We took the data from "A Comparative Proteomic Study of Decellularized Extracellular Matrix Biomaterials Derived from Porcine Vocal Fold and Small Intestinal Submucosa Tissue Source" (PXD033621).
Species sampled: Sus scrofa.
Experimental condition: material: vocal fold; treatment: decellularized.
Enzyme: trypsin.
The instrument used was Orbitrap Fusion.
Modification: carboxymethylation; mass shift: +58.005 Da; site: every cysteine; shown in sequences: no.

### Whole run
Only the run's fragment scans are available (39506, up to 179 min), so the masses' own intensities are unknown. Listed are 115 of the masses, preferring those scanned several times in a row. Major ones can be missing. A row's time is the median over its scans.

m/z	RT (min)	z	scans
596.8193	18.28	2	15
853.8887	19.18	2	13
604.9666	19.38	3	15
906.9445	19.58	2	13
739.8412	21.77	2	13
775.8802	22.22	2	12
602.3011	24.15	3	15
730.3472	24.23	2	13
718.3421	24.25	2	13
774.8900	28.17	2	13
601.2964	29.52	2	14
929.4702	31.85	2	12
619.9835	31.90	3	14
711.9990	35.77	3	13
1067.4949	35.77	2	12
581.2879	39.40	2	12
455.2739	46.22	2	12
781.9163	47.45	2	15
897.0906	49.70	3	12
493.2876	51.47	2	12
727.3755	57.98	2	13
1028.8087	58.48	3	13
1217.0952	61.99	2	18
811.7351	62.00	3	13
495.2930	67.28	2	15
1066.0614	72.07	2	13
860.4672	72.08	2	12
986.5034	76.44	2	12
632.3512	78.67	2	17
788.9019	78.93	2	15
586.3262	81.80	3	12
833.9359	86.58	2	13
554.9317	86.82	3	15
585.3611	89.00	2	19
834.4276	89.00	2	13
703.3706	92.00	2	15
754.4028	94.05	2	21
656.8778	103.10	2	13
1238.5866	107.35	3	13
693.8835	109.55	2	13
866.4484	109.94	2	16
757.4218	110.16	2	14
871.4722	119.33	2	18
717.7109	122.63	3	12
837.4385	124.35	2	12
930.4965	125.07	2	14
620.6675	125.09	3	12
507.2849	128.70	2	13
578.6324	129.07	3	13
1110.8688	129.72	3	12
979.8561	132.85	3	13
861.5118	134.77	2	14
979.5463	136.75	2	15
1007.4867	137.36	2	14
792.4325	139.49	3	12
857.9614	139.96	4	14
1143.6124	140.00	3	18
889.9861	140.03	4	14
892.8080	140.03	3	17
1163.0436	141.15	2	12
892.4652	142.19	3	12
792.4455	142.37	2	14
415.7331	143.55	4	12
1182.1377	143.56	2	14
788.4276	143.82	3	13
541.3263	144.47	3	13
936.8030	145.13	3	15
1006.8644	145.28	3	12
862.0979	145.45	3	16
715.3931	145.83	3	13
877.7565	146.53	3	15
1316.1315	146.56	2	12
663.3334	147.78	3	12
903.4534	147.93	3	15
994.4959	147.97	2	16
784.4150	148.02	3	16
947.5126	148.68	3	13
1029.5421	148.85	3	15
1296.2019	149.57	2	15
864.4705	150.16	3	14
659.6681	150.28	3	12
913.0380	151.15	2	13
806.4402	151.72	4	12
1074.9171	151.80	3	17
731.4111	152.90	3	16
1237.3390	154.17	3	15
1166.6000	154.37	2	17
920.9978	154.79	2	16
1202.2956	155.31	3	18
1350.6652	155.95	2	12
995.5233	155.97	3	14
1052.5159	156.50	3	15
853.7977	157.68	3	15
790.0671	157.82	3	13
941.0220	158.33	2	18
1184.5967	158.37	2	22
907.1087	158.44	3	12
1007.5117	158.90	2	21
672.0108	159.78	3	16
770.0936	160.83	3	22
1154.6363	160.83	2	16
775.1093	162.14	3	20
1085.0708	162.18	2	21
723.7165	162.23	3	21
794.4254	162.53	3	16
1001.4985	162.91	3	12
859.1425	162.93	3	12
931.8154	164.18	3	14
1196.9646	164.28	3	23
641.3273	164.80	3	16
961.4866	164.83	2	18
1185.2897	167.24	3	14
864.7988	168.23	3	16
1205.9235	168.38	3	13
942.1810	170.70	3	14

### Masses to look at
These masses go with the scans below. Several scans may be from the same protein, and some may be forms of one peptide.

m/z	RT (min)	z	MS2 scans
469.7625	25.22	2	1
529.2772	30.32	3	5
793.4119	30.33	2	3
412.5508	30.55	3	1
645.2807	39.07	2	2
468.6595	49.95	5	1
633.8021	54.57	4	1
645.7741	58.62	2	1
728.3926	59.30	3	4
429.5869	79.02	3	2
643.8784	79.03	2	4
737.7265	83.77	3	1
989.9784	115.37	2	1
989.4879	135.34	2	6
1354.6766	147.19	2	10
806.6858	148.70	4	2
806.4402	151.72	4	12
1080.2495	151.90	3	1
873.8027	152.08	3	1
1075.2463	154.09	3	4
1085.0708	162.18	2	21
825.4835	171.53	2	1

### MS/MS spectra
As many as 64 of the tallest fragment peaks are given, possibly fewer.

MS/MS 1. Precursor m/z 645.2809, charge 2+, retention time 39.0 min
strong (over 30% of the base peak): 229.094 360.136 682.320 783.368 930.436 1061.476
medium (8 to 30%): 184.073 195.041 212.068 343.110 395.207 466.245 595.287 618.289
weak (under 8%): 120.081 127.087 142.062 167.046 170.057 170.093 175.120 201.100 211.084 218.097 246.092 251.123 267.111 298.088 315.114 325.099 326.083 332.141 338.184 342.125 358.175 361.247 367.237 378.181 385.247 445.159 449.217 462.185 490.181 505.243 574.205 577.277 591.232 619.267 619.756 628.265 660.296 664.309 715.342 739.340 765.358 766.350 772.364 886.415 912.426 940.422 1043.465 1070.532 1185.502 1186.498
Peaks accounted for: y1 +R at 175.120 | y2 +Y at 338.184 | y3 +G at 395.207 | y4 +A at 466.245 | y5 +E at 595.287 | y6 +S at 682.320 | y7 +T at 783.368 | y8 +F at 930.436 | y9 +M at 1061.476 | b2 +NN at 229.094 | b3 +M at 360.136 | y3-17 at 378.181 | y4-17 at 449.217 | y5-18 at 577.277 | y6-18 at 664.309 | y7-18 at 765.358 | y8-18 at 912.426 | y9-18 at 1043.465 | b2-18 at 211.084 | b2-17 at 212.068 | b3-18 at 342.125 | b3-17 at 343.110 | b4-17 at 490.181 | b5-17 at 591.232 | a2 at 201.100 | a3 at 332.141 | internal NM-28 at 218.097 | internal NM at 246.092 | immonium F at 120.081
Putative peptide: NNMFTSEAGYR
Confidence: very strong
Protein: Collagen alpha-3(VI) chain (COL6A3, A0A8D1N6W3)

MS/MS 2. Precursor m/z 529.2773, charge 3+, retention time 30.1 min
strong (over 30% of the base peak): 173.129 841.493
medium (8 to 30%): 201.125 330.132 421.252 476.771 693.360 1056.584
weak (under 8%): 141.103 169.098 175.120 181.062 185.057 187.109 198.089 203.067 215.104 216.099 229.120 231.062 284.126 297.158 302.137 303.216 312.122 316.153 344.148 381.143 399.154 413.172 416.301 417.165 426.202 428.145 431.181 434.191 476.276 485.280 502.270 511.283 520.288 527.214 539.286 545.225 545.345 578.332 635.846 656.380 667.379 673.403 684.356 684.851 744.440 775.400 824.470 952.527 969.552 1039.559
Peaks accounted for: y1 +R at 175.120 | y2 +K at 303.216 | y3 +L at 416.301 | y4 +E at 545.345 | y5 +Q at 673.403 | y6 +A at 744.440 | y7 +P at 841.493 | y7(2+) at 421.252 | y8 +Q at 969.552 | y8(2+) at 485.280 | y9 +S at 1056.584 | y10(2+) +V at 578.332 | y11(2+) +D at 635.846 | y12(2+) +D at 693.360 | b2 +SL at 201.125 | b3 +D at 316.153 | b4 +D at 431.181 | y5-17 at 656.380 | y7-17 at 824.470 | y8-17 at 952.527 | y8-18(2+) at 476.276 | y8-17(2+) at 476.771 | y9-17 at 1039.559 | y9-17(2+) at 520.288 | y12-18(2+) at 684.356 | y12-17(2+) at 684.851 | b4-18 at 413.172 | a2 at 173.129 | internal PA-28 at 141.103 | internal PA at 169.098 | internal VS at 187.109 | internal SQ-18 at 198.089 | internal DD-28 at 203.067 | internal DV at 215.104 | internal SQ at 216.099 | internal LD at 229.120 | internal DD at 231.062 | internal DVS-18 at 284.126 | internal QPA at 297.158 | internal DVS at 302.137 | internal DDV at 330.132 | internal LDD at 344.148 | internal DDVS at 417.165 | internal PAQE at 426.202 | internal PAQEL at 539.286 | internal PAQELK at 667.379
Putative peptide: SLDDVSQPAQELKR
Confidence: very strong
Protein: Collagen alpha-3(VI) chain (COL6A3, A0A8D1N6W3)

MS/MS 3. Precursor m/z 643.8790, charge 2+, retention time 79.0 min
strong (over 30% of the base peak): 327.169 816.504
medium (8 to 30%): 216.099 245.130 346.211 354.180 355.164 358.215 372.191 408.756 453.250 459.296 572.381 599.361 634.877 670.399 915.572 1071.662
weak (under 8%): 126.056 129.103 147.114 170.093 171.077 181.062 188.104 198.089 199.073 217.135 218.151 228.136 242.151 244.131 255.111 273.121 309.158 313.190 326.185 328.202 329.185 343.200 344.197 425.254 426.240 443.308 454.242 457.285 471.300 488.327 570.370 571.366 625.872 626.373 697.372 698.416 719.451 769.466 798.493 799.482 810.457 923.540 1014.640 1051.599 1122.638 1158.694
Peaks accounted for: y1 +K at 147.114 | y2 +A at 218.151 | y3 +Q at 346.211 | y4 +L at 459.296 | y5 +I at 572.381 | y6 +F at 719.451 | y7 +P at 816.504 | y7(2+) at 408.756 | y8 +V at 915.572 | y9 +V at 1014.640 | y10 +G at 1071.662 | y11 +S at 1158.694 | b2 +QS at 216.099 | b3 +G at 273.121 | b4 +V at 372.191 | y1-18 at 129.103 | y3-18 at 328.202 | y3-17 at 329.185 | y7-17 at 799.482 | b2-18 at 198.089 | b2-17 at 199.073 | b3-18 at 255.111 | b4-18 at 354.180 | b4-17 at 355.164 | b5-18 at 453.250 | b7-18 at 697.372 | b8-18 at 810.457 | b9-18 at 923.540 | b10-18 at 1051.599 | b11-18 at 1122.638 | a2 at 188.104 | a4 at 344.197 | parent-18(2+) at 634.877 | internal PF-28 at 217.135 | internal LQ at 242.151 | internal SGV at 244.131 | internal PF at 245.130 | internal LQA at 313.190 | internal SGVV at 343.200 | internal PFI at 358.215 | internal VPFI at 457.285 | internal PFIL at 471.300 | internal PFILQ at 599.361 | internal PFILQA at 670.399
Putative peptide: QSGVVPFILQAK
Confidence: very strong
Protein: Collagen alpha-3(VI) chain (COL6A3, A0A8D1N6W3)

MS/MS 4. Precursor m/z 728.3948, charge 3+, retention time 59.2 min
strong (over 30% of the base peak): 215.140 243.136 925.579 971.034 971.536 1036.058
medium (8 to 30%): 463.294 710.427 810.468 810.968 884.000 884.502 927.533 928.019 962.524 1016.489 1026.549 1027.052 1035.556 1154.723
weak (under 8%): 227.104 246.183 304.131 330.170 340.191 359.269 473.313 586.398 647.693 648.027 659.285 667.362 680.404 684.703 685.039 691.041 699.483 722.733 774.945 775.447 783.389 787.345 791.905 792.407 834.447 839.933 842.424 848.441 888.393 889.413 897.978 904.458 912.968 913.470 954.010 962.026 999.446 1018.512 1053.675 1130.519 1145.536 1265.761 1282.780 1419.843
Peaks accounted for: y2 +VK at 246.183 | y3 +L at 359.269 | y4 +N at 473.313 | y5 +L at 586.398 | y6 +I at 699.483 | y8 +PE at 925.579 | y8(2+) at 463.294 | y9 +K at 1053.675 | y10 +T at 1154.723 | y11 +Q at 1282.780 | y12 +H at 1419.843 | y12(2+) at 710.427 | y13(2+) +E at 774.945 | y14(2+) +A at 810.468 | y15(2+) +F at 884.000 | y17(2+) +SS at 971.034 | y17(3+) at 647.693 | y18(2+) +E at 1035.556 | b2 +IE at 243.136 | b3 +S at 330.170 | b10 at 1130.519 | b16(2+) at 912.968 | y11-17 at 1265.761 | y17-18(2+) at 962.026 | y17-17(2+) at 962.524 | y18-18(2+) at 1026.549 | y18-17(2+) at 1027.052 | b16-17(2+) at 904.458 | a2 at 215.140 | parent-17(3+) at 722.733 | internal PE at 227.104 | internal PEI at 340.191 | internal PEILNL at 680.404 | y17(3+) isotope at 648.027 | y13(2+) isotope at 775.447 | y14(2+) isotope at 810.968 | y15(2+) isotope at 884.502 | b16(2+) isotope at 913.470 | y17(2+) isotope at 971.536 | y18(2+) isotope at 1036.058
Putative peptide: IESSFAEHQTKPEILNLVK
Confidence: very strong
Protein: Collagen alpha-3(VI) chain (COL6A3, A0A8D1N6W3)

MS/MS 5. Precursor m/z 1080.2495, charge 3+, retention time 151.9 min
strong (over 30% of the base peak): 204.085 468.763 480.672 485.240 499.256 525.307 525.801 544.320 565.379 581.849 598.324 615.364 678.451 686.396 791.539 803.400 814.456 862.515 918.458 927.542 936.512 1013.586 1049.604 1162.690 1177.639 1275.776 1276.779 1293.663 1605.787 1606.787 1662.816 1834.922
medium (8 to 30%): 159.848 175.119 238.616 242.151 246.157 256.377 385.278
Peaks accounted for: no assignments
Putative peptide: no confident match

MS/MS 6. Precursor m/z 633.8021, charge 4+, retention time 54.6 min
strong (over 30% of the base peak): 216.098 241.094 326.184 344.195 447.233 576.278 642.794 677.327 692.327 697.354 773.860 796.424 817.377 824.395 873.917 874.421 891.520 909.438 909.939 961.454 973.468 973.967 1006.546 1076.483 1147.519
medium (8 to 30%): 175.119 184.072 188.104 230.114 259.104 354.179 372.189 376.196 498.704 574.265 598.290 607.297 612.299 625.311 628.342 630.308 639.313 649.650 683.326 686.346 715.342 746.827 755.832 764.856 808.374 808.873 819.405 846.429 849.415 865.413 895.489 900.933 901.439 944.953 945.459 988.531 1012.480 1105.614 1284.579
Peaks accounted for: y1 +R at 175.119 | y4 +GGS at 376.196 | y5 +A at 447.233 | y6 +E at 576.278 | y7 +T at 677.327 | y8 +F at 824.395 | y9 +H at 961.454 | y10 +N[Deamidated] at 1076.483 | y11 +A at 1147.519 | y11(2+) at 574.265 | y12 +H at 1284.579 | y12(2+) at 642.794 | y13(2+) +V at 692.327 | y14(2+) +Y at 773.860 | y15(2+) +S at 817.377 | y16(2+) +L at 873.917 | y17(2+) +A at 909.438 | y18(2+) +A at 944.953 | y18(3+) at 630.308 | y19(2+) +G at 973.468 | b4 at 259.104 | b5 +L at 372.189 | b9 at 715.342 | y13-18(2+) at 683.326 | y14-18(2+) at 764.856 | y15-18(2+) at 808.374 | y16-17(2+) at 865.413 | y17-17(2+) at 900.933 | b3-18 at 184.072 | b4-18 at 241.094 | b5-18 at 354.179 | a5 at 344.195 | internal NT-28 at 188.104 | internal NT at 216.098 | internal TGA at 230.114 | y15-18(2+) isotope at 808.873 | y16(2+) isotope at 874.421 | y17-17(2+) isotope at 901.439 | y17(2+) isotope at 909.939 | y18(2+) isotope at 945.459 | y19(2+) isotope at 973.967
Putative peptide: GGSGLNTGAALSYVHAN[Deamidated]HFTEAGGSR
Confidence: very strong
Protein: Collagen alpha-3(VI) chain (COL6A3, A0A8D1N6W3)

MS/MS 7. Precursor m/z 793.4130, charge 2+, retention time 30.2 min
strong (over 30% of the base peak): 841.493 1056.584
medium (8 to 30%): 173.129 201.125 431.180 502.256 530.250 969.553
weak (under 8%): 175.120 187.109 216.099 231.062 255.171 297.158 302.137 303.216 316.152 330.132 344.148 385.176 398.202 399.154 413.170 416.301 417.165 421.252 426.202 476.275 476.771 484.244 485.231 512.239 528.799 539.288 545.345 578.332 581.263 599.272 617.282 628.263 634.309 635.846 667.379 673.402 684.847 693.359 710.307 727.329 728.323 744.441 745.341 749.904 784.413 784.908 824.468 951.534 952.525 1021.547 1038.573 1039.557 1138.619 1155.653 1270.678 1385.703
The same neutral mass as scan 2, in a different charge state and at about the same time. Recurring here: scan 2's y6, y7, y7(2+), y8, y9, y10(2+), y11(2+) and y12(2+).
Peaks accounted for: y1 +R at 175.120 | y2 +K at 303.216 | y3 +L at 416.301 | y4 +E at 545.345 | y5 +Q at 673.402 | y6 +A at 744.441 | y7 +P at 841.493 | y7(2+) at 421.252 | y8 +Q at 969.553 | y9 +S at 1056.584 | y9(2+) at 528.799 | y10 +V at 1155.653 | y10(2+) at 578.332 | y11 +D at 1270.678 | y11(2+) at 635.846 | y12 +D at 1385.703 | y12(2+) at 693.359 | y13(2+) +L at 749.904 | b2 +SL at 201.125 | b3 +D at 316.152 | b4 +D at 431.180 | b5 +V at 530.250 | b6 +S at 617.282 | b7 +Q at 745.341 | y7-17 at 824.468 | y8-18 at 951.534 | y8-17 at 952.525 | y8-18(2+) at 476.275 | y8-17(2+) at 476.771 | y9-18 at 1038.573 | y9-17 at 1039.557 | y10-17 at 1138.619 | y12-17(2+) at 684.847 | b4-18 at 413.170 | b5-18 at 512.239 | b6-18 at 599.272 | b7-18 at 727.329 | a2 at 173.129 | a5 at 502.256 | parent-18(2+) at 784.413 | parent-17(2+) at 784.908 | internal VS at 187.109 | internal SQ at 216.099 | internal DD at 231.062 | internal QPA at 297.158 | internal DVS at 302.137 | internal DDV at 330.132 | internal LDD at 344.148 | internal DDVS at 417.165 | internal PAQE at 426.202 | internal PAQEL at 539.288 | internal PAQELK at 667.379
Putative peptide: SLDDVSQPAQELKR
Confidence: very strong
Protein: Collagen alpha-3(VI) chain (COL6A3, A0A8D1N6W3)

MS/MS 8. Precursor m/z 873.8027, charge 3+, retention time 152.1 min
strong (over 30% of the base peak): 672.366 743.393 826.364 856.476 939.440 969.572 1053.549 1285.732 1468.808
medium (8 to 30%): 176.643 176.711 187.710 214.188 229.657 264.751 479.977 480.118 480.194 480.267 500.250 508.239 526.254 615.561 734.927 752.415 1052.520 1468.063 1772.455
Peaks accounted for: y6 at 672.366 | y7 +A at 743.393 | y8 +L at 856.476 | y9 +I at 969.572 | y14 at 1468.808 | b8 at 826.364 | b9 +L at 939.440 | b10 +I at 1052.520 | internal PSPAF at 500.250 | internal PGELE at 526.254
Putative peptide: NADPGELELIVPSPAFILAAES[Formyl]LPK
Confidence: very weak
Protein: Collagen alpha-3(VI) chain (COL6A3, A0A8D1N6W3), if the peptide is right

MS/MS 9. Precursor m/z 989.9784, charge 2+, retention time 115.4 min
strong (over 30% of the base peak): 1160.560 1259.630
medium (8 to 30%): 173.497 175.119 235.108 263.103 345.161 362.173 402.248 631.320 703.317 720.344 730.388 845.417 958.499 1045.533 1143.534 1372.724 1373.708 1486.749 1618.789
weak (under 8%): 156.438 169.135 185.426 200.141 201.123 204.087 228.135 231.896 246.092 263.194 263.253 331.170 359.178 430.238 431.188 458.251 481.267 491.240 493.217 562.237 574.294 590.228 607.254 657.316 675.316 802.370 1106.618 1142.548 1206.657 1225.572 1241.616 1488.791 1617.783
Peaks accounted for: y1 +R at 175.119 | y3 +NI at 402.248 | y5 +GD at 574.294 | y6 +G at 631.320 | y7 +V at 730.388 | y8 +D at 845.417 | y9 +L at 958.499 | y10 +S at 1045.533 | y11 +N[Deamidated] at 1160.560 | y12 +V at 1259.630 | y13 +L at 1372.724 | y14 +N at 1486.749 | y15 +M at 1617.783 | b2 +DF at 263.103 | b3 +V at 362.173 | b4 +M at 493.217 | b5 +N at 607.254 | b6 +L at 720.344 | y11-18 at 1142.548 | y11-17 at 1143.534 | y12-18 at 1241.616 | b5-17 at 590.228 | b6-17 at 703.317 | a2 at 235.108 | internal NL-28 at 200.141 | internal SL at 201.123 | internal NL at 228.135 | internal MN at 246.092 | internal VMN at 345.161 | internal MNL at 359.178 | y15 isotope at 1618.789
Putative peptide: DFVMNLVN[Deamidated]SLDVGGDNIR
Confidence: very strong
Protein: Collagen alpha-3(VI) chain (COL6A3, A0A8D1N6W3)

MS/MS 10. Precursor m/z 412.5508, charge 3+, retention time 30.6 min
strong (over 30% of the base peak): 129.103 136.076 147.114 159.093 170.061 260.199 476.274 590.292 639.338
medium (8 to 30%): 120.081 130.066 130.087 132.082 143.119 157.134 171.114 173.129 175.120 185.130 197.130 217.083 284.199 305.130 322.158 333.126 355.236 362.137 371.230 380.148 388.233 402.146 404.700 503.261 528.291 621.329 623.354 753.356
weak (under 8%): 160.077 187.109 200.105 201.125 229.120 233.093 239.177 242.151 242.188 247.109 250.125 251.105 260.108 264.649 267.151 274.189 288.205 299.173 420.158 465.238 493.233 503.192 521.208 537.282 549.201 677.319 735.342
Peaks accounted for: y1 +R at 175.120 | y2 +V at 274.189 | y3 +N at 388.233 | y4 +D at 503.261 | y5 +S at 590.292 | y6 +Y at 753.356 | b2 +IA at 185.130 | b3 +V at 284.199 | b4 +A at 355.236 | y6-18 at 735.342 | a2 at 157.134 | internal AVA at 242.151 | internal VAQ at 299.173 | immonium Y at 136.076
Putative peptide: IAVAQYSDNVR
Confidence: very strong
Protein: Collagen alpha-3(VI) chain (COL6A3, A0A8D1N6W3)

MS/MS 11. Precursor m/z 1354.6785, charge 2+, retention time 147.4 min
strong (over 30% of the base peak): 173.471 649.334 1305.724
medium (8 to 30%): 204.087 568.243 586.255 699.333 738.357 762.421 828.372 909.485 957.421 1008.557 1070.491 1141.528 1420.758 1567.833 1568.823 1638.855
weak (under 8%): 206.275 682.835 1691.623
Peaks accounted for: y5 at 649.334 | y6 +I at 762.421 | y7 +F at 909.485 | y8 +V at 1008.557 | y11 +PSL at 1305.724 | y12 +D at 1420.758 | y13 +F at 1567.833 | y14 +A at 1638.855 | b6 at 586.255 | b7 +L at 699.333 | b8 +E at 828.372 | b9 +E at 957.421 | b10 +I at 1070.491 | b11 +A at 1141.528 | b6-18 at 568.243 | y13 isotope at 1568.823
Putative peptide: AADQAELEEIAFDPSLVFIPTEFR
Confidence: very strong
Protein: Collagen alpha-3(VI) chain (COL6A3, A0A8D1N6W3)

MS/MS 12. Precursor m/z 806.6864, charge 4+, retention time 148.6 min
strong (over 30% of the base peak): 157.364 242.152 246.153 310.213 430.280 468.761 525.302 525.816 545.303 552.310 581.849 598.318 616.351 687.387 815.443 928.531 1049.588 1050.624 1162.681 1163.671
Peaks accounted for: y2 +AR at 246.153 | y4 +AL at 430.280 | y5 +N[Deamidated] at 545.303 | y6 +A at 616.351 | y7 +A at 687.387 | y8 +Q at 815.443 | y9 +L at 928.531 | b2 +IQ at 242.152 | b5 +EQV at 598.318 | b9 at 1049.588 | b10 +L at 1162.681
Putative peptide: IQEQVPQLLLLLTAGPSEDSYLQAAN[Deamidated]ALAR
Confidence: strong
Protein: Collagen alpha-3(VI) chain (COL6A3, A0A8D1N6W3)

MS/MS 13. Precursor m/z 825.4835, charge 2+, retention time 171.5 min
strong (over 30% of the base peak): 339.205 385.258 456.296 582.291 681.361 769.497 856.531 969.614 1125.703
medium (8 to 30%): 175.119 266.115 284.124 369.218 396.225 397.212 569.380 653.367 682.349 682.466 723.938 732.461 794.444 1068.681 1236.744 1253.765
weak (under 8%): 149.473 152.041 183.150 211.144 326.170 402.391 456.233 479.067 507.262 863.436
Peaks accounted for: y1 +R at 175.119 | y3 +PL at 385.258 | y4 +A at 456.296 | y5 +L at 569.380 | y6 +L at 682.466 | y7 +S at 769.497 | y8 +S at 856.531 | y9 +L at 969.614 | y10 +V at 1068.681 | y11 +G at 1125.703 | y12 +Q at 1253.765 | y14(2+) +PL at 732.461 | b3 +[Formyl]-ASP at 284.124 | b4 +L at 397.212 | b6 +QG at 582.291 | b7 +V at 681.361 | b8 +L at 794.444 | y12-17 at 1236.744 | y14-17(2+) at 723.938 | b3-18 at 266.115 | b5-18 at 507.262 | a4 at 369.218 | a7 at 653.367 | internal PL-28 at 183.150 | internal PL at 211.144 | internal PLQ at 339.205 | internal PLQG at 396.225
Putative peptide: [Formyl]-ASPLQGVLSSLLAPLR
Confidence: moderate
Other possibilities: AS[Formyl]PLQGVLSSLLAPLR (very weak)
These differ only in where the modification sits.
Protein: Collagen alpha-3(VI) chain (COL6A3, A0A8D1N6W3)

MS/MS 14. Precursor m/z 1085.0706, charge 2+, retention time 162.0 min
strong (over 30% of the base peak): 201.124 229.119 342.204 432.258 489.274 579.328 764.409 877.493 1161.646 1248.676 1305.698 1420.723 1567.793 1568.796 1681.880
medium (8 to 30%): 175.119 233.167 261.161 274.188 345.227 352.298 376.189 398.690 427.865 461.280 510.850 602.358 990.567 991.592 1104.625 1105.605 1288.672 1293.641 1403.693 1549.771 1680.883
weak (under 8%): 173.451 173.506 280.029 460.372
Peaks accounted for: y1 +R at 175.119 | y2 +V at 274.188 | y3 +A at 345.227 | y4 +S at 432.258 | y5 +F at 579.328 | y7 +GQ at 764.409 | y8 +L at 877.493 | y10 +NL at 1104.625 | y11 +G at 1161.646 | y12 +S at 1248.676 | y13 +G at 1305.698 | y14 +D at 1420.723 | y15 +F at 1567.793 | y16 +L at 1680.883 | b2 +DI at 229.119 | b3 +L at 342.204 | b4 +F at 489.274 | b5 +L at 602.358 | y13-17 at 1288.672 | y14-17 at 1403.693 | y15-18 at 1549.771 | a2 at 201.124 | a4 at 461.280 | internal LF-28 at 233.167 | internal LF at 261.161 | internal LFD at 376.189 | y15 isotope at 1568.796 | y16 isotope at 1681.880
Putative peptide: DILFLFDGSGNLLGQFSAVR
Confidence: very strong
Protein: Collagen alpha-3(VI) chain (COL6A3, A0A8D1N6W3)

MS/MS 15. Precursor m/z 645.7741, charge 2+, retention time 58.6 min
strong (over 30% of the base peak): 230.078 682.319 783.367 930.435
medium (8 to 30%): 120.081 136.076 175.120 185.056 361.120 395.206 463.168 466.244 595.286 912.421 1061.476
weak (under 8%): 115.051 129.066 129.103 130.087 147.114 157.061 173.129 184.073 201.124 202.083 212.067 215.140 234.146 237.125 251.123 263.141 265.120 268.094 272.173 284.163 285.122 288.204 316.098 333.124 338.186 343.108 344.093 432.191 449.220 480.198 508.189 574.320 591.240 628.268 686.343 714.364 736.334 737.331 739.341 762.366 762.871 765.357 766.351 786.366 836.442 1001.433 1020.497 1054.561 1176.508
Against scan 1, the neutral mass is about 0.99 Da heavier. Shared peaks include scan 1's y2, y3, y4, y5, y6, y7, y8 and y9. Shifted by that mass: scan 1's b2 to 230.078, b3 to 361.120.
Peaks accounted for: y1 +R at 175.120 | y2 +Y at 338.186 | y3 +G at 395.206 | y4 +A at 466.244 | y5 +E at 595.286 | y6 +S at 682.319 | y7 +T at 783.367 | y8 +F at 930.435 | y9 +M at 1061.476 | y10 +N[Deamidated] at 1176.508 | b2 +NN[Deamidated] at 230.078 | b3 +M at 361.120 | b4 +F at 508.189 | y4-17 at 449.220 | y7-18 at 765.357 | y8-18 at 912.421 | b2-18 at 212.067 | b3-18 at 343.108 | b3-17 at 344.093 | a2 at 202.083 | a3 at 333.124 | internal AG at 129.066 | immonium F at 120.081 | immonium Y at 136.076
Putative peptide: NN[Deamidated]MFTSEAGYR
Confidence: strong
Other possibilities: N[Deamidated]NMFTSEAGYR (very weak)
These differ only in where the modification sits.
Protein: Collagen alpha-3(VI) chain (COL6A3, A0A8D1N6W3)

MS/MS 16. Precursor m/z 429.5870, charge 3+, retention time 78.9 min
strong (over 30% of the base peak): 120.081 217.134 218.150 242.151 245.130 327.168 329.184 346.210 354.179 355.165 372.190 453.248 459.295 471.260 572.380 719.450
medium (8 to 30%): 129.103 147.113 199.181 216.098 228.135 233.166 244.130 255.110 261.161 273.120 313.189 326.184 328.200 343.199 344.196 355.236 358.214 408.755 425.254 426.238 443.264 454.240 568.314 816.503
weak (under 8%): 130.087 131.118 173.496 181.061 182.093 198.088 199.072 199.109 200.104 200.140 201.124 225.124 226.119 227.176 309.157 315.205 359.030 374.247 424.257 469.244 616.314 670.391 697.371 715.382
The same neutral mass as scan 3, at another charge and at about the same time. The peaks in common include that scan's y1, y2, y3, y4, y5, y6, y7 and y7(2+).
Peaks accounted for: y1 +K at 147.113 | y2 +A at 218.150 | y3 +Q at 346.210 | y4 +L at 459.295 | y5 +I at 572.380 | y6 +F at 719.450 | y7 +P at 816.503 | y7(2+) at 408.755 | b2 +QS at 216.098 | b3 +G at 273.120 | b4 +V at 372.190 | b5 +V at 471.260 | b6 +P at 568.314 | b7 +F at 715.382 | y1-18 at 129.103 | y1-17 at 130.087 | y2-18 at 200.140 | y2-17 at 201.124 | y3-18 at 328.200 | y3-17 at 329.184 | b2-18 at 198.088 | b2-17 at 199.072 | b3-18 at 255.110 | b4-18 at 354.179 | b4-17 at 355.165 | b5-18 at 453.248 | b7-18 at 697.371 | a4 at 344.196 | a5 at 443.264 | internal IL-28 at 199.181 | internal QA at 200.104 | internal PF-28 at 217.134 | internal SGV-18 at 226.119 | internal IL at 227.176 | internal FI-28 at 233.166 | internal LQ at 242.151 | internal SGV at 244.130 | internal PF at 245.130 | internal FI at 261.161 | internal LQA at 313.189 | internal SGVV at 343.199 | internal ILQ at 355.236 | internal PFI at 358.214 | internal FIL at 374.247 | immonium F at 120.081
Putative peptide: QSGVVPFILQAK
Confidence: very strong
Protein: Collagen alpha-3(VI) chain (COL6A3, A0A8D1N6W3)

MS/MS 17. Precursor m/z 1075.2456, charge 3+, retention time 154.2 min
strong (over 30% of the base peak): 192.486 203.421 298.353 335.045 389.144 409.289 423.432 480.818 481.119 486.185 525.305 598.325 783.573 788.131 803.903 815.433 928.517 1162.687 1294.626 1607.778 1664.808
Peaks accounted for: y8 at 815.433 | y9 +L at 928.517 | y15(2+) at 803.903 | b5 at 598.325 | b10 at 1162.687
Putative peptide: IQEQVPQLLLLLTAGPSEDSYLQAAN[Deamidated]ALAR
Confidence: weak
Other possibilities: IQEQVPQLLLLLTAGPSEDSYLQ[Deamidated]AANALAR (very weak)
These differ only in where the modification sits.
Protein: Collagen alpha-3(VI) chain (COL6A3, A0A8D1N6W3), if the peptide is right

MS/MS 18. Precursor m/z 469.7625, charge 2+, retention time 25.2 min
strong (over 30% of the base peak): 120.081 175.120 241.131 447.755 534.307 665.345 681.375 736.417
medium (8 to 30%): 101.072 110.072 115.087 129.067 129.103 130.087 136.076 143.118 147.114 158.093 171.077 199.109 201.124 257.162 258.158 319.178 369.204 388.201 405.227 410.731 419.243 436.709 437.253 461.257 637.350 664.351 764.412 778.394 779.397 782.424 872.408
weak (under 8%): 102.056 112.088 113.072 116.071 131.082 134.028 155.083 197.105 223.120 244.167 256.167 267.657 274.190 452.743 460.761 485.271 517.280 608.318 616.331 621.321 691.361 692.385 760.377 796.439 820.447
Peaks accounted for: y1 +R at 175.120 | y2 +V at 274.190 | y3 +Y at 437.253 | y4 +P at 534.307 | y4(2+) at 267.657 | y5 +F at 681.375 | y6(2+) +R at 419.243 | b2 +TR at 258.158 | b3 +F at 405.227 | b5 +PY at 665.345 | b6 +V at 764.412 | y1-17 at 158.093 | y2-17 at 257.162 | y4-17 at 517.280 | y5-17 at 664.351 | y6-17 at 820.447 | y6-17(2+) at 410.731 | b2-17 at 241.131 | b3-17 at 388.201 | a5 at 637.350 | a6 at 736.417 | parent-18(2+) at 460.761 | parent-17(2+) at 461.257 | immonium R-17 at 112.088 | immonium F at 120.081 | immonium Y at 136.076
Putative peptide: TRFPYVR
Confidence: very strong
Protein: Collagen alpha-3(VI) chain (COL6A3, A0A8D1N6W3)

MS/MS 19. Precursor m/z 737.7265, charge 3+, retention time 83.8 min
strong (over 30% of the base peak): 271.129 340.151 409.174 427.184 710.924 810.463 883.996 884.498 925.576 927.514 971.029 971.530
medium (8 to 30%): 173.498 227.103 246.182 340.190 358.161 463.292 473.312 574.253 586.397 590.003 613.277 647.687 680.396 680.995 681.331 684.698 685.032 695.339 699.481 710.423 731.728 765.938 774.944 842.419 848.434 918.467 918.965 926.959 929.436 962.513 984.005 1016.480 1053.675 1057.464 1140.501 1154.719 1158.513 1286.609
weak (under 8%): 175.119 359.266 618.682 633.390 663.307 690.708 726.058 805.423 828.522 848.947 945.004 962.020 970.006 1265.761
Relative to scan 4, the neutral mass is about 28.00 Da heavier. Recurring here: that scan's y9, y10, y12(2+), y13(2+), y14(2+), y15(2+), y17(2+) and y17(3+). Shifted by that mass, divided by the ion's charge: that scan's b2 to 271.129, b3 to 358.161, b10 to 1158.513, b16(2+) to 926.959.
Peaks accounted for: y2 +VK at 246.182 | y3 +L at 359.266 | y4 +N at 473.312 | y5 +L at 586.397 | y6 +I at 699.481 | y7 +E at 828.522 | y8 +P at 925.576 | y8(2+) at 463.292 | y9 +K at 1053.675 | y10 +T at 1154.719 | y12(2+) +HQ at 710.423 | y13(2+) +E at 774.944 | y14(2+) +A at 810.463 | y15(2+) +F at 883.996 | y16(2+) +S at 927.514 | y16(3+) at 618.682 | y17(2+) +S at 971.029 | y17(3+) at 647.687 | y18(3+) +E at 690.708 | b2 +[Formyl]-IE at 271.129 | b3 +S at 358.161 | b6 +SFA at 663.307 | b9 +EHQ at 1057.464 | b10 +T at 1158.513 | b11 +K at 1286.609 | b16(2+) at 926.959 | y11-17 at 1265.761 | y13-18(2+) at 765.938 | y17-18(2+) at 962.020 | y17-17(2+) at 962.513 | b3-18 at 340.151 | b4-18 at 427.184 | b5-18 at 574.253 | b10-18 at 1140.501 | parent-18(3+) at 731.728 | internal PE at 227.103 | internal PEI at 340.190 | y12(2+) isotope at 710.924 | y15(2+) isotope at 884.498 | y17(2+) isotope at 971.530
Putative peptide: [Formyl]-IESSFAEHQTKPEILNLVK
Confidence: moderate
Protein: Collagen alpha-3(VI) chain (COL6A3, A0A8D1N6W3), if the peptide is right

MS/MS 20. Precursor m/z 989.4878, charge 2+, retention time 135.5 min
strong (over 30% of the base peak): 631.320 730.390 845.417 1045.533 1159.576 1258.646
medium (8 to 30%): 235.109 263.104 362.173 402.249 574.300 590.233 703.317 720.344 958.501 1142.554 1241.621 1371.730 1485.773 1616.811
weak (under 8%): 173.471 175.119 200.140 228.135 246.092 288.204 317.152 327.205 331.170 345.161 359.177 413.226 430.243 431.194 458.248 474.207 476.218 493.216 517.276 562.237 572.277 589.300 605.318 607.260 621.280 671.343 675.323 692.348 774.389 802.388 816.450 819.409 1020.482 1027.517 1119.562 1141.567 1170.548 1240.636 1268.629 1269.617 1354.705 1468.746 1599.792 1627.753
Relative to scan 9, this peptide measures about 0.98 Da lighter. Shared peaks include that scan's y1, y3, y5, y6, y7, y8, y9 and y10. Moved by the same mass: that scan's y11 to 1159.576, y12 to 1258.646, y13 to 1371.730, y14 to 1485.773, y15 to 1616.811.
Peaks accounted for: y1 +R at 175.119 | y2 +I at 288.204 | y3 +N at 402.249 | y4 +D at 517.276 | y5 +G at 574.300 | y6 +G at 631.320 | y7 +V at 730.390 | y8 +D at 845.417 | y9 +L at 958.501 | y10 +S at 1045.533 | y11 +N at 1159.576 | y12 +V at 1258.646 | y13 +L at 1371.730 | y14 +N at 1485.773 | y15 +M at 1616.811 | b2 +DF at 263.104 | b3 +V at 362.173 | b4 +M at 493.216 | b5 +N at 607.260 | b6 +L at 720.344 | b7 +V at 819.409 | b9 +NS at 1020.482 | y10-18 at 1027.517 | y11-18 at 1141.567 | y11-17 at 1142.554 | y12-18 at 1240.636 | y12-17 at 1241.621 | y13-17 at 1354.705 | y14-17 at 1468.746 | y15-17 at 1599.792 | b5-17 at 590.233 | b6-17 at 703.317 | b7-17 at 802.388 | a2 at 235.109 | a6 at 692.348 | internal NL-28 at 200.140 | internal NL at 228.135 | internal MN at 246.092 | internal NLV at 327.205 | internal VMN at 345.161 | internal MNL at 359.177 | internal VMNL at 458.248
Putative peptide: DFVMNLVNSLDVGGDNIR
Confidence: very strong
Protein: Collagen alpha-3(VI) chain (COL6A3, A0A8D1N6W3)

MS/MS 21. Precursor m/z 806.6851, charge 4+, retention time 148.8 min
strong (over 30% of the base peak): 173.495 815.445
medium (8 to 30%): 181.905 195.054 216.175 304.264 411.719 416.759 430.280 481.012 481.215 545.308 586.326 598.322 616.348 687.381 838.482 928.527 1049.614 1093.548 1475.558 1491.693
Same precursor as scan 12 and at about the same time. Shared peaks include scan 12's b5, y4, y5, y6, y7, y8 and y9.
Peaks accounted for: y4 at 430.280 | y5 +N[Deamidated] at 545.308 | y6 +A at 616.348 | y7 +A at 687.381 | y8 +Q at 815.445 | y9 +L at 928.527 | b5 at 598.322 | b9 at 1049.614 | y14-18 at 1491.693
Putative peptide: IQEQVPQLLLLLTAGPSEDSYLQAAN[Deamidated]ALAR
Confidence: strong
Protein: Collagen alpha-3(VI) chain (COL6A3, A0A8D1N6W3)

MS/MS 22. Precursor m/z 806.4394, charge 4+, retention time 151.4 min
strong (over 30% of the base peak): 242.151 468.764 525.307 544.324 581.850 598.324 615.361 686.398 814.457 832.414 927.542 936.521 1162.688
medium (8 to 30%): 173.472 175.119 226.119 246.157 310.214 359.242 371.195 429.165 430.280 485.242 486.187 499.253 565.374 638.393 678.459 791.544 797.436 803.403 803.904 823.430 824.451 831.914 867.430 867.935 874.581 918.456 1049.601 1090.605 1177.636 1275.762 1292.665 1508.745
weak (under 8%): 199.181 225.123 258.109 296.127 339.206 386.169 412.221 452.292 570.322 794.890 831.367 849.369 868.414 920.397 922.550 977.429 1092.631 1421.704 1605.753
Relative to scan 21, the neutral mass is about 0.98 Da lighter. The peaks in common include scan 21's b5, b9 and y4. Moved by the same mass: scan 21's y5 to 544.324, y6 to 615.361, y7 to 686.398, y8 to 814.457, y9 to 927.542.
Peaks accounted for: y1 +R at 175.119 | y2 +A at 246.157 | y3 +L at 359.242 | y4 +A at 430.280 | y5 +N at 544.324 | y6 +A at 615.361 | y7 +A at 686.398 | y8 +Q at 814.457 | y9 +L at 927.542 | y10 +Y at 1090.605 | y11 +S at 1177.636 | y12 +D at 1292.665 | y13 +E at 1421.704 | y14 +S at 1508.745 | y15(2+) +P at 803.403 | y16(2+) +G at 831.914 | y17(2+) +A at 867.430 | b2 +IQ at 242.151 | b3 +E at 371.195 | b4 +Q at 499.253 | b5 +V at 598.324 | b7 +PQ at 823.430 | b8 +L at 936.521 | b9 +L at 1049.601 | b10 +L at 1162.688 | b11 +L at 1275.762 | y8-17 at 797.436 | y15-17(2+) at 794.890 | b2-17 at 225.123 | internal PQ at 226.119 | internal QE at 258.109 | internal PQL at 339.206 | internal QEQ at 386.169 | internal PSED at 429.165 | internal PQLL at 452.292 | internal PQLLL at 565.374 | internal PQLLLL at 678.459 | y15(2+) isotope at 803.904 | y16(2+) isotope at 832.414 | y17(2+) isotope at 867.935
Putative peptide: IQEQVPQLLLLLTAGPSEDSYLQAANALAR
Confidence: very strong
Protein: Collagen alpha-3(VI) chain (COL6A3, A0A8D1N6W3)

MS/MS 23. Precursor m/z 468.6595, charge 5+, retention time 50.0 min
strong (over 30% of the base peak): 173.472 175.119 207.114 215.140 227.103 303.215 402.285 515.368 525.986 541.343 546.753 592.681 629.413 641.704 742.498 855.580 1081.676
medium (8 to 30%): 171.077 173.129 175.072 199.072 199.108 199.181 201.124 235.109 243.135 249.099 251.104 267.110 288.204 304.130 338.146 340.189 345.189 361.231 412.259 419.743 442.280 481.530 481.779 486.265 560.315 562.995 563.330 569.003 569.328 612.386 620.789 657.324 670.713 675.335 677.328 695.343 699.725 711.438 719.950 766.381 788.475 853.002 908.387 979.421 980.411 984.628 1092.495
Relative to scan 4, this peptide measures about 156.10 Da heavier. Recurring here: that scan's b2. Moved by the same mass: that scan's y2 to 402.285 (y3 here), y3 to 515.368 (y4 here), y4 to 629.413 (y5 here), y5 to 742.498 (y6 here), y6 to 855.580 (y7 here).
Peaks accounted for: y1 +R at 175.119 | y2 +K at 303.215 | y3 +V at 402.285 | y4 +L at 515.368 | y5 +N at 629.413 | y6 +L at 742.498 | y7 +I at 855.580 | y8 +E at 984.628 | y9 +P at 1081.676 | y9(2+) at 541.343 | y9(3+) at 361.231 | y12(2+) +QTK at 719.950 | y13(2+) +H at 788.475 | y13(3+) at 525.986 | y14(2+) +E at 853.002 | y14(3+) at 569.003 | y15(3+) +A at 592.681 | y16(3+) +F at 641.704 | y17(3+) +S at 670.713 | y18(3+) +S at 699.725 | b2 +IE at 243.135 | y5-17 at 612.386 | y12-17(2+) at 711.438 | a2 at 215.140 | internal SS at 175.072 | internal PE-28 at 199.108 | internal SF-28 at 207.114 | internal PE at 227.103 | internal SF at 235.109 | internal EH-18 at 249.099 | internal EH at 267.110 | internal AEH at 338.146 | internal PEI at 340.189
Putative peptide: IESSFAEHQTKPEILNLVKR
Confidence: very strong
Protein: Collagen alpha-3(VI) chain (COL6A3, A0A8D1N6W3)

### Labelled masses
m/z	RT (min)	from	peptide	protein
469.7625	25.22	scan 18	TRFPYVR	COL6A3
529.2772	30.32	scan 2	SLDDVSQPAQELKR	COL6A3
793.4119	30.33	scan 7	SLDDVSQPAQELKR	COL6A3
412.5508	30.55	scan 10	IAVAQYSDNVR	COL6A3
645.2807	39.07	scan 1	NNMFTSEAGYR	COL6A3
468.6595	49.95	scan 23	IESSFAEHQTKPEILNLVKR	COL6A3
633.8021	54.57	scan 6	GGSGLNTGAALSYVHAN[Deamidated]HFTEAGGSR	COL6A3
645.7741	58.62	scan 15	NN[Deamidated]MFTSEAGYR (site uncertain)	COL6A3
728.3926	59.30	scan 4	IESSFAEHQTKPEILNLVK	COL6A3
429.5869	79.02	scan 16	QSGVVPFILQAK	COL6A3
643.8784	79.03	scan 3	QSGVVPFILQAK	COL6A3
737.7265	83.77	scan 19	[Formyl]-IESSFAEHQTKPEILNLVK (uncertain)	COL6A3, if the peptide is right
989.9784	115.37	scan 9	DFVMNLVN[Deamidated]SLDVGGDNIR	COL6A3
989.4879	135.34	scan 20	DFVMNLVNSLDVGGDNIR	COL6A3
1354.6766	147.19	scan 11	AADQAELEEIAFDPSLVFIPTEFR	COL6A3
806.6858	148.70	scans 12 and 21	IQEQVPQLLLLLTAGPSEDSYLQAAN[Deamidated]ALAR	COL6A3
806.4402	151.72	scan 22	IQEQVPQLLLLLTAGPSEDSYLQAANALAR	COL6A3
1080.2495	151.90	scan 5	no label	-
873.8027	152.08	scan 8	NADPGELELIVPSPAFILAAES[Formyl]LPK (only a guess)	COL6A3, if the peptide is right
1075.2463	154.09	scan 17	IQEQVPQLLLLLTAGPSEDSYLQAAN[Deamidated]ALAR (only a guess)	COL6A3, if the peptide is right
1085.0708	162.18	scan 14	DILFLFDGSGNLLGQFSAVR	COL6A3
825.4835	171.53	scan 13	[Formyl]-ASPLQGVLSSLLAPLR (site uncertain)	COL6A3

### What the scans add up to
- Scans 1, 2, 3, 4, 6, 7, 9, 10, 11, 12, 13, 14, 15, 16, 18, 20, 21, 22 and 23: 13 peptides of Collagen alpha-3(VI) chain (COL6A3, A0A8D1N6W3). These scans cover residues 327-337, 354-367, 379-418, 446-470, 506-561, 630-649, 668-698 and 758-769 of its 2917 residues. Scans 8, 17 and 19 may belong here too.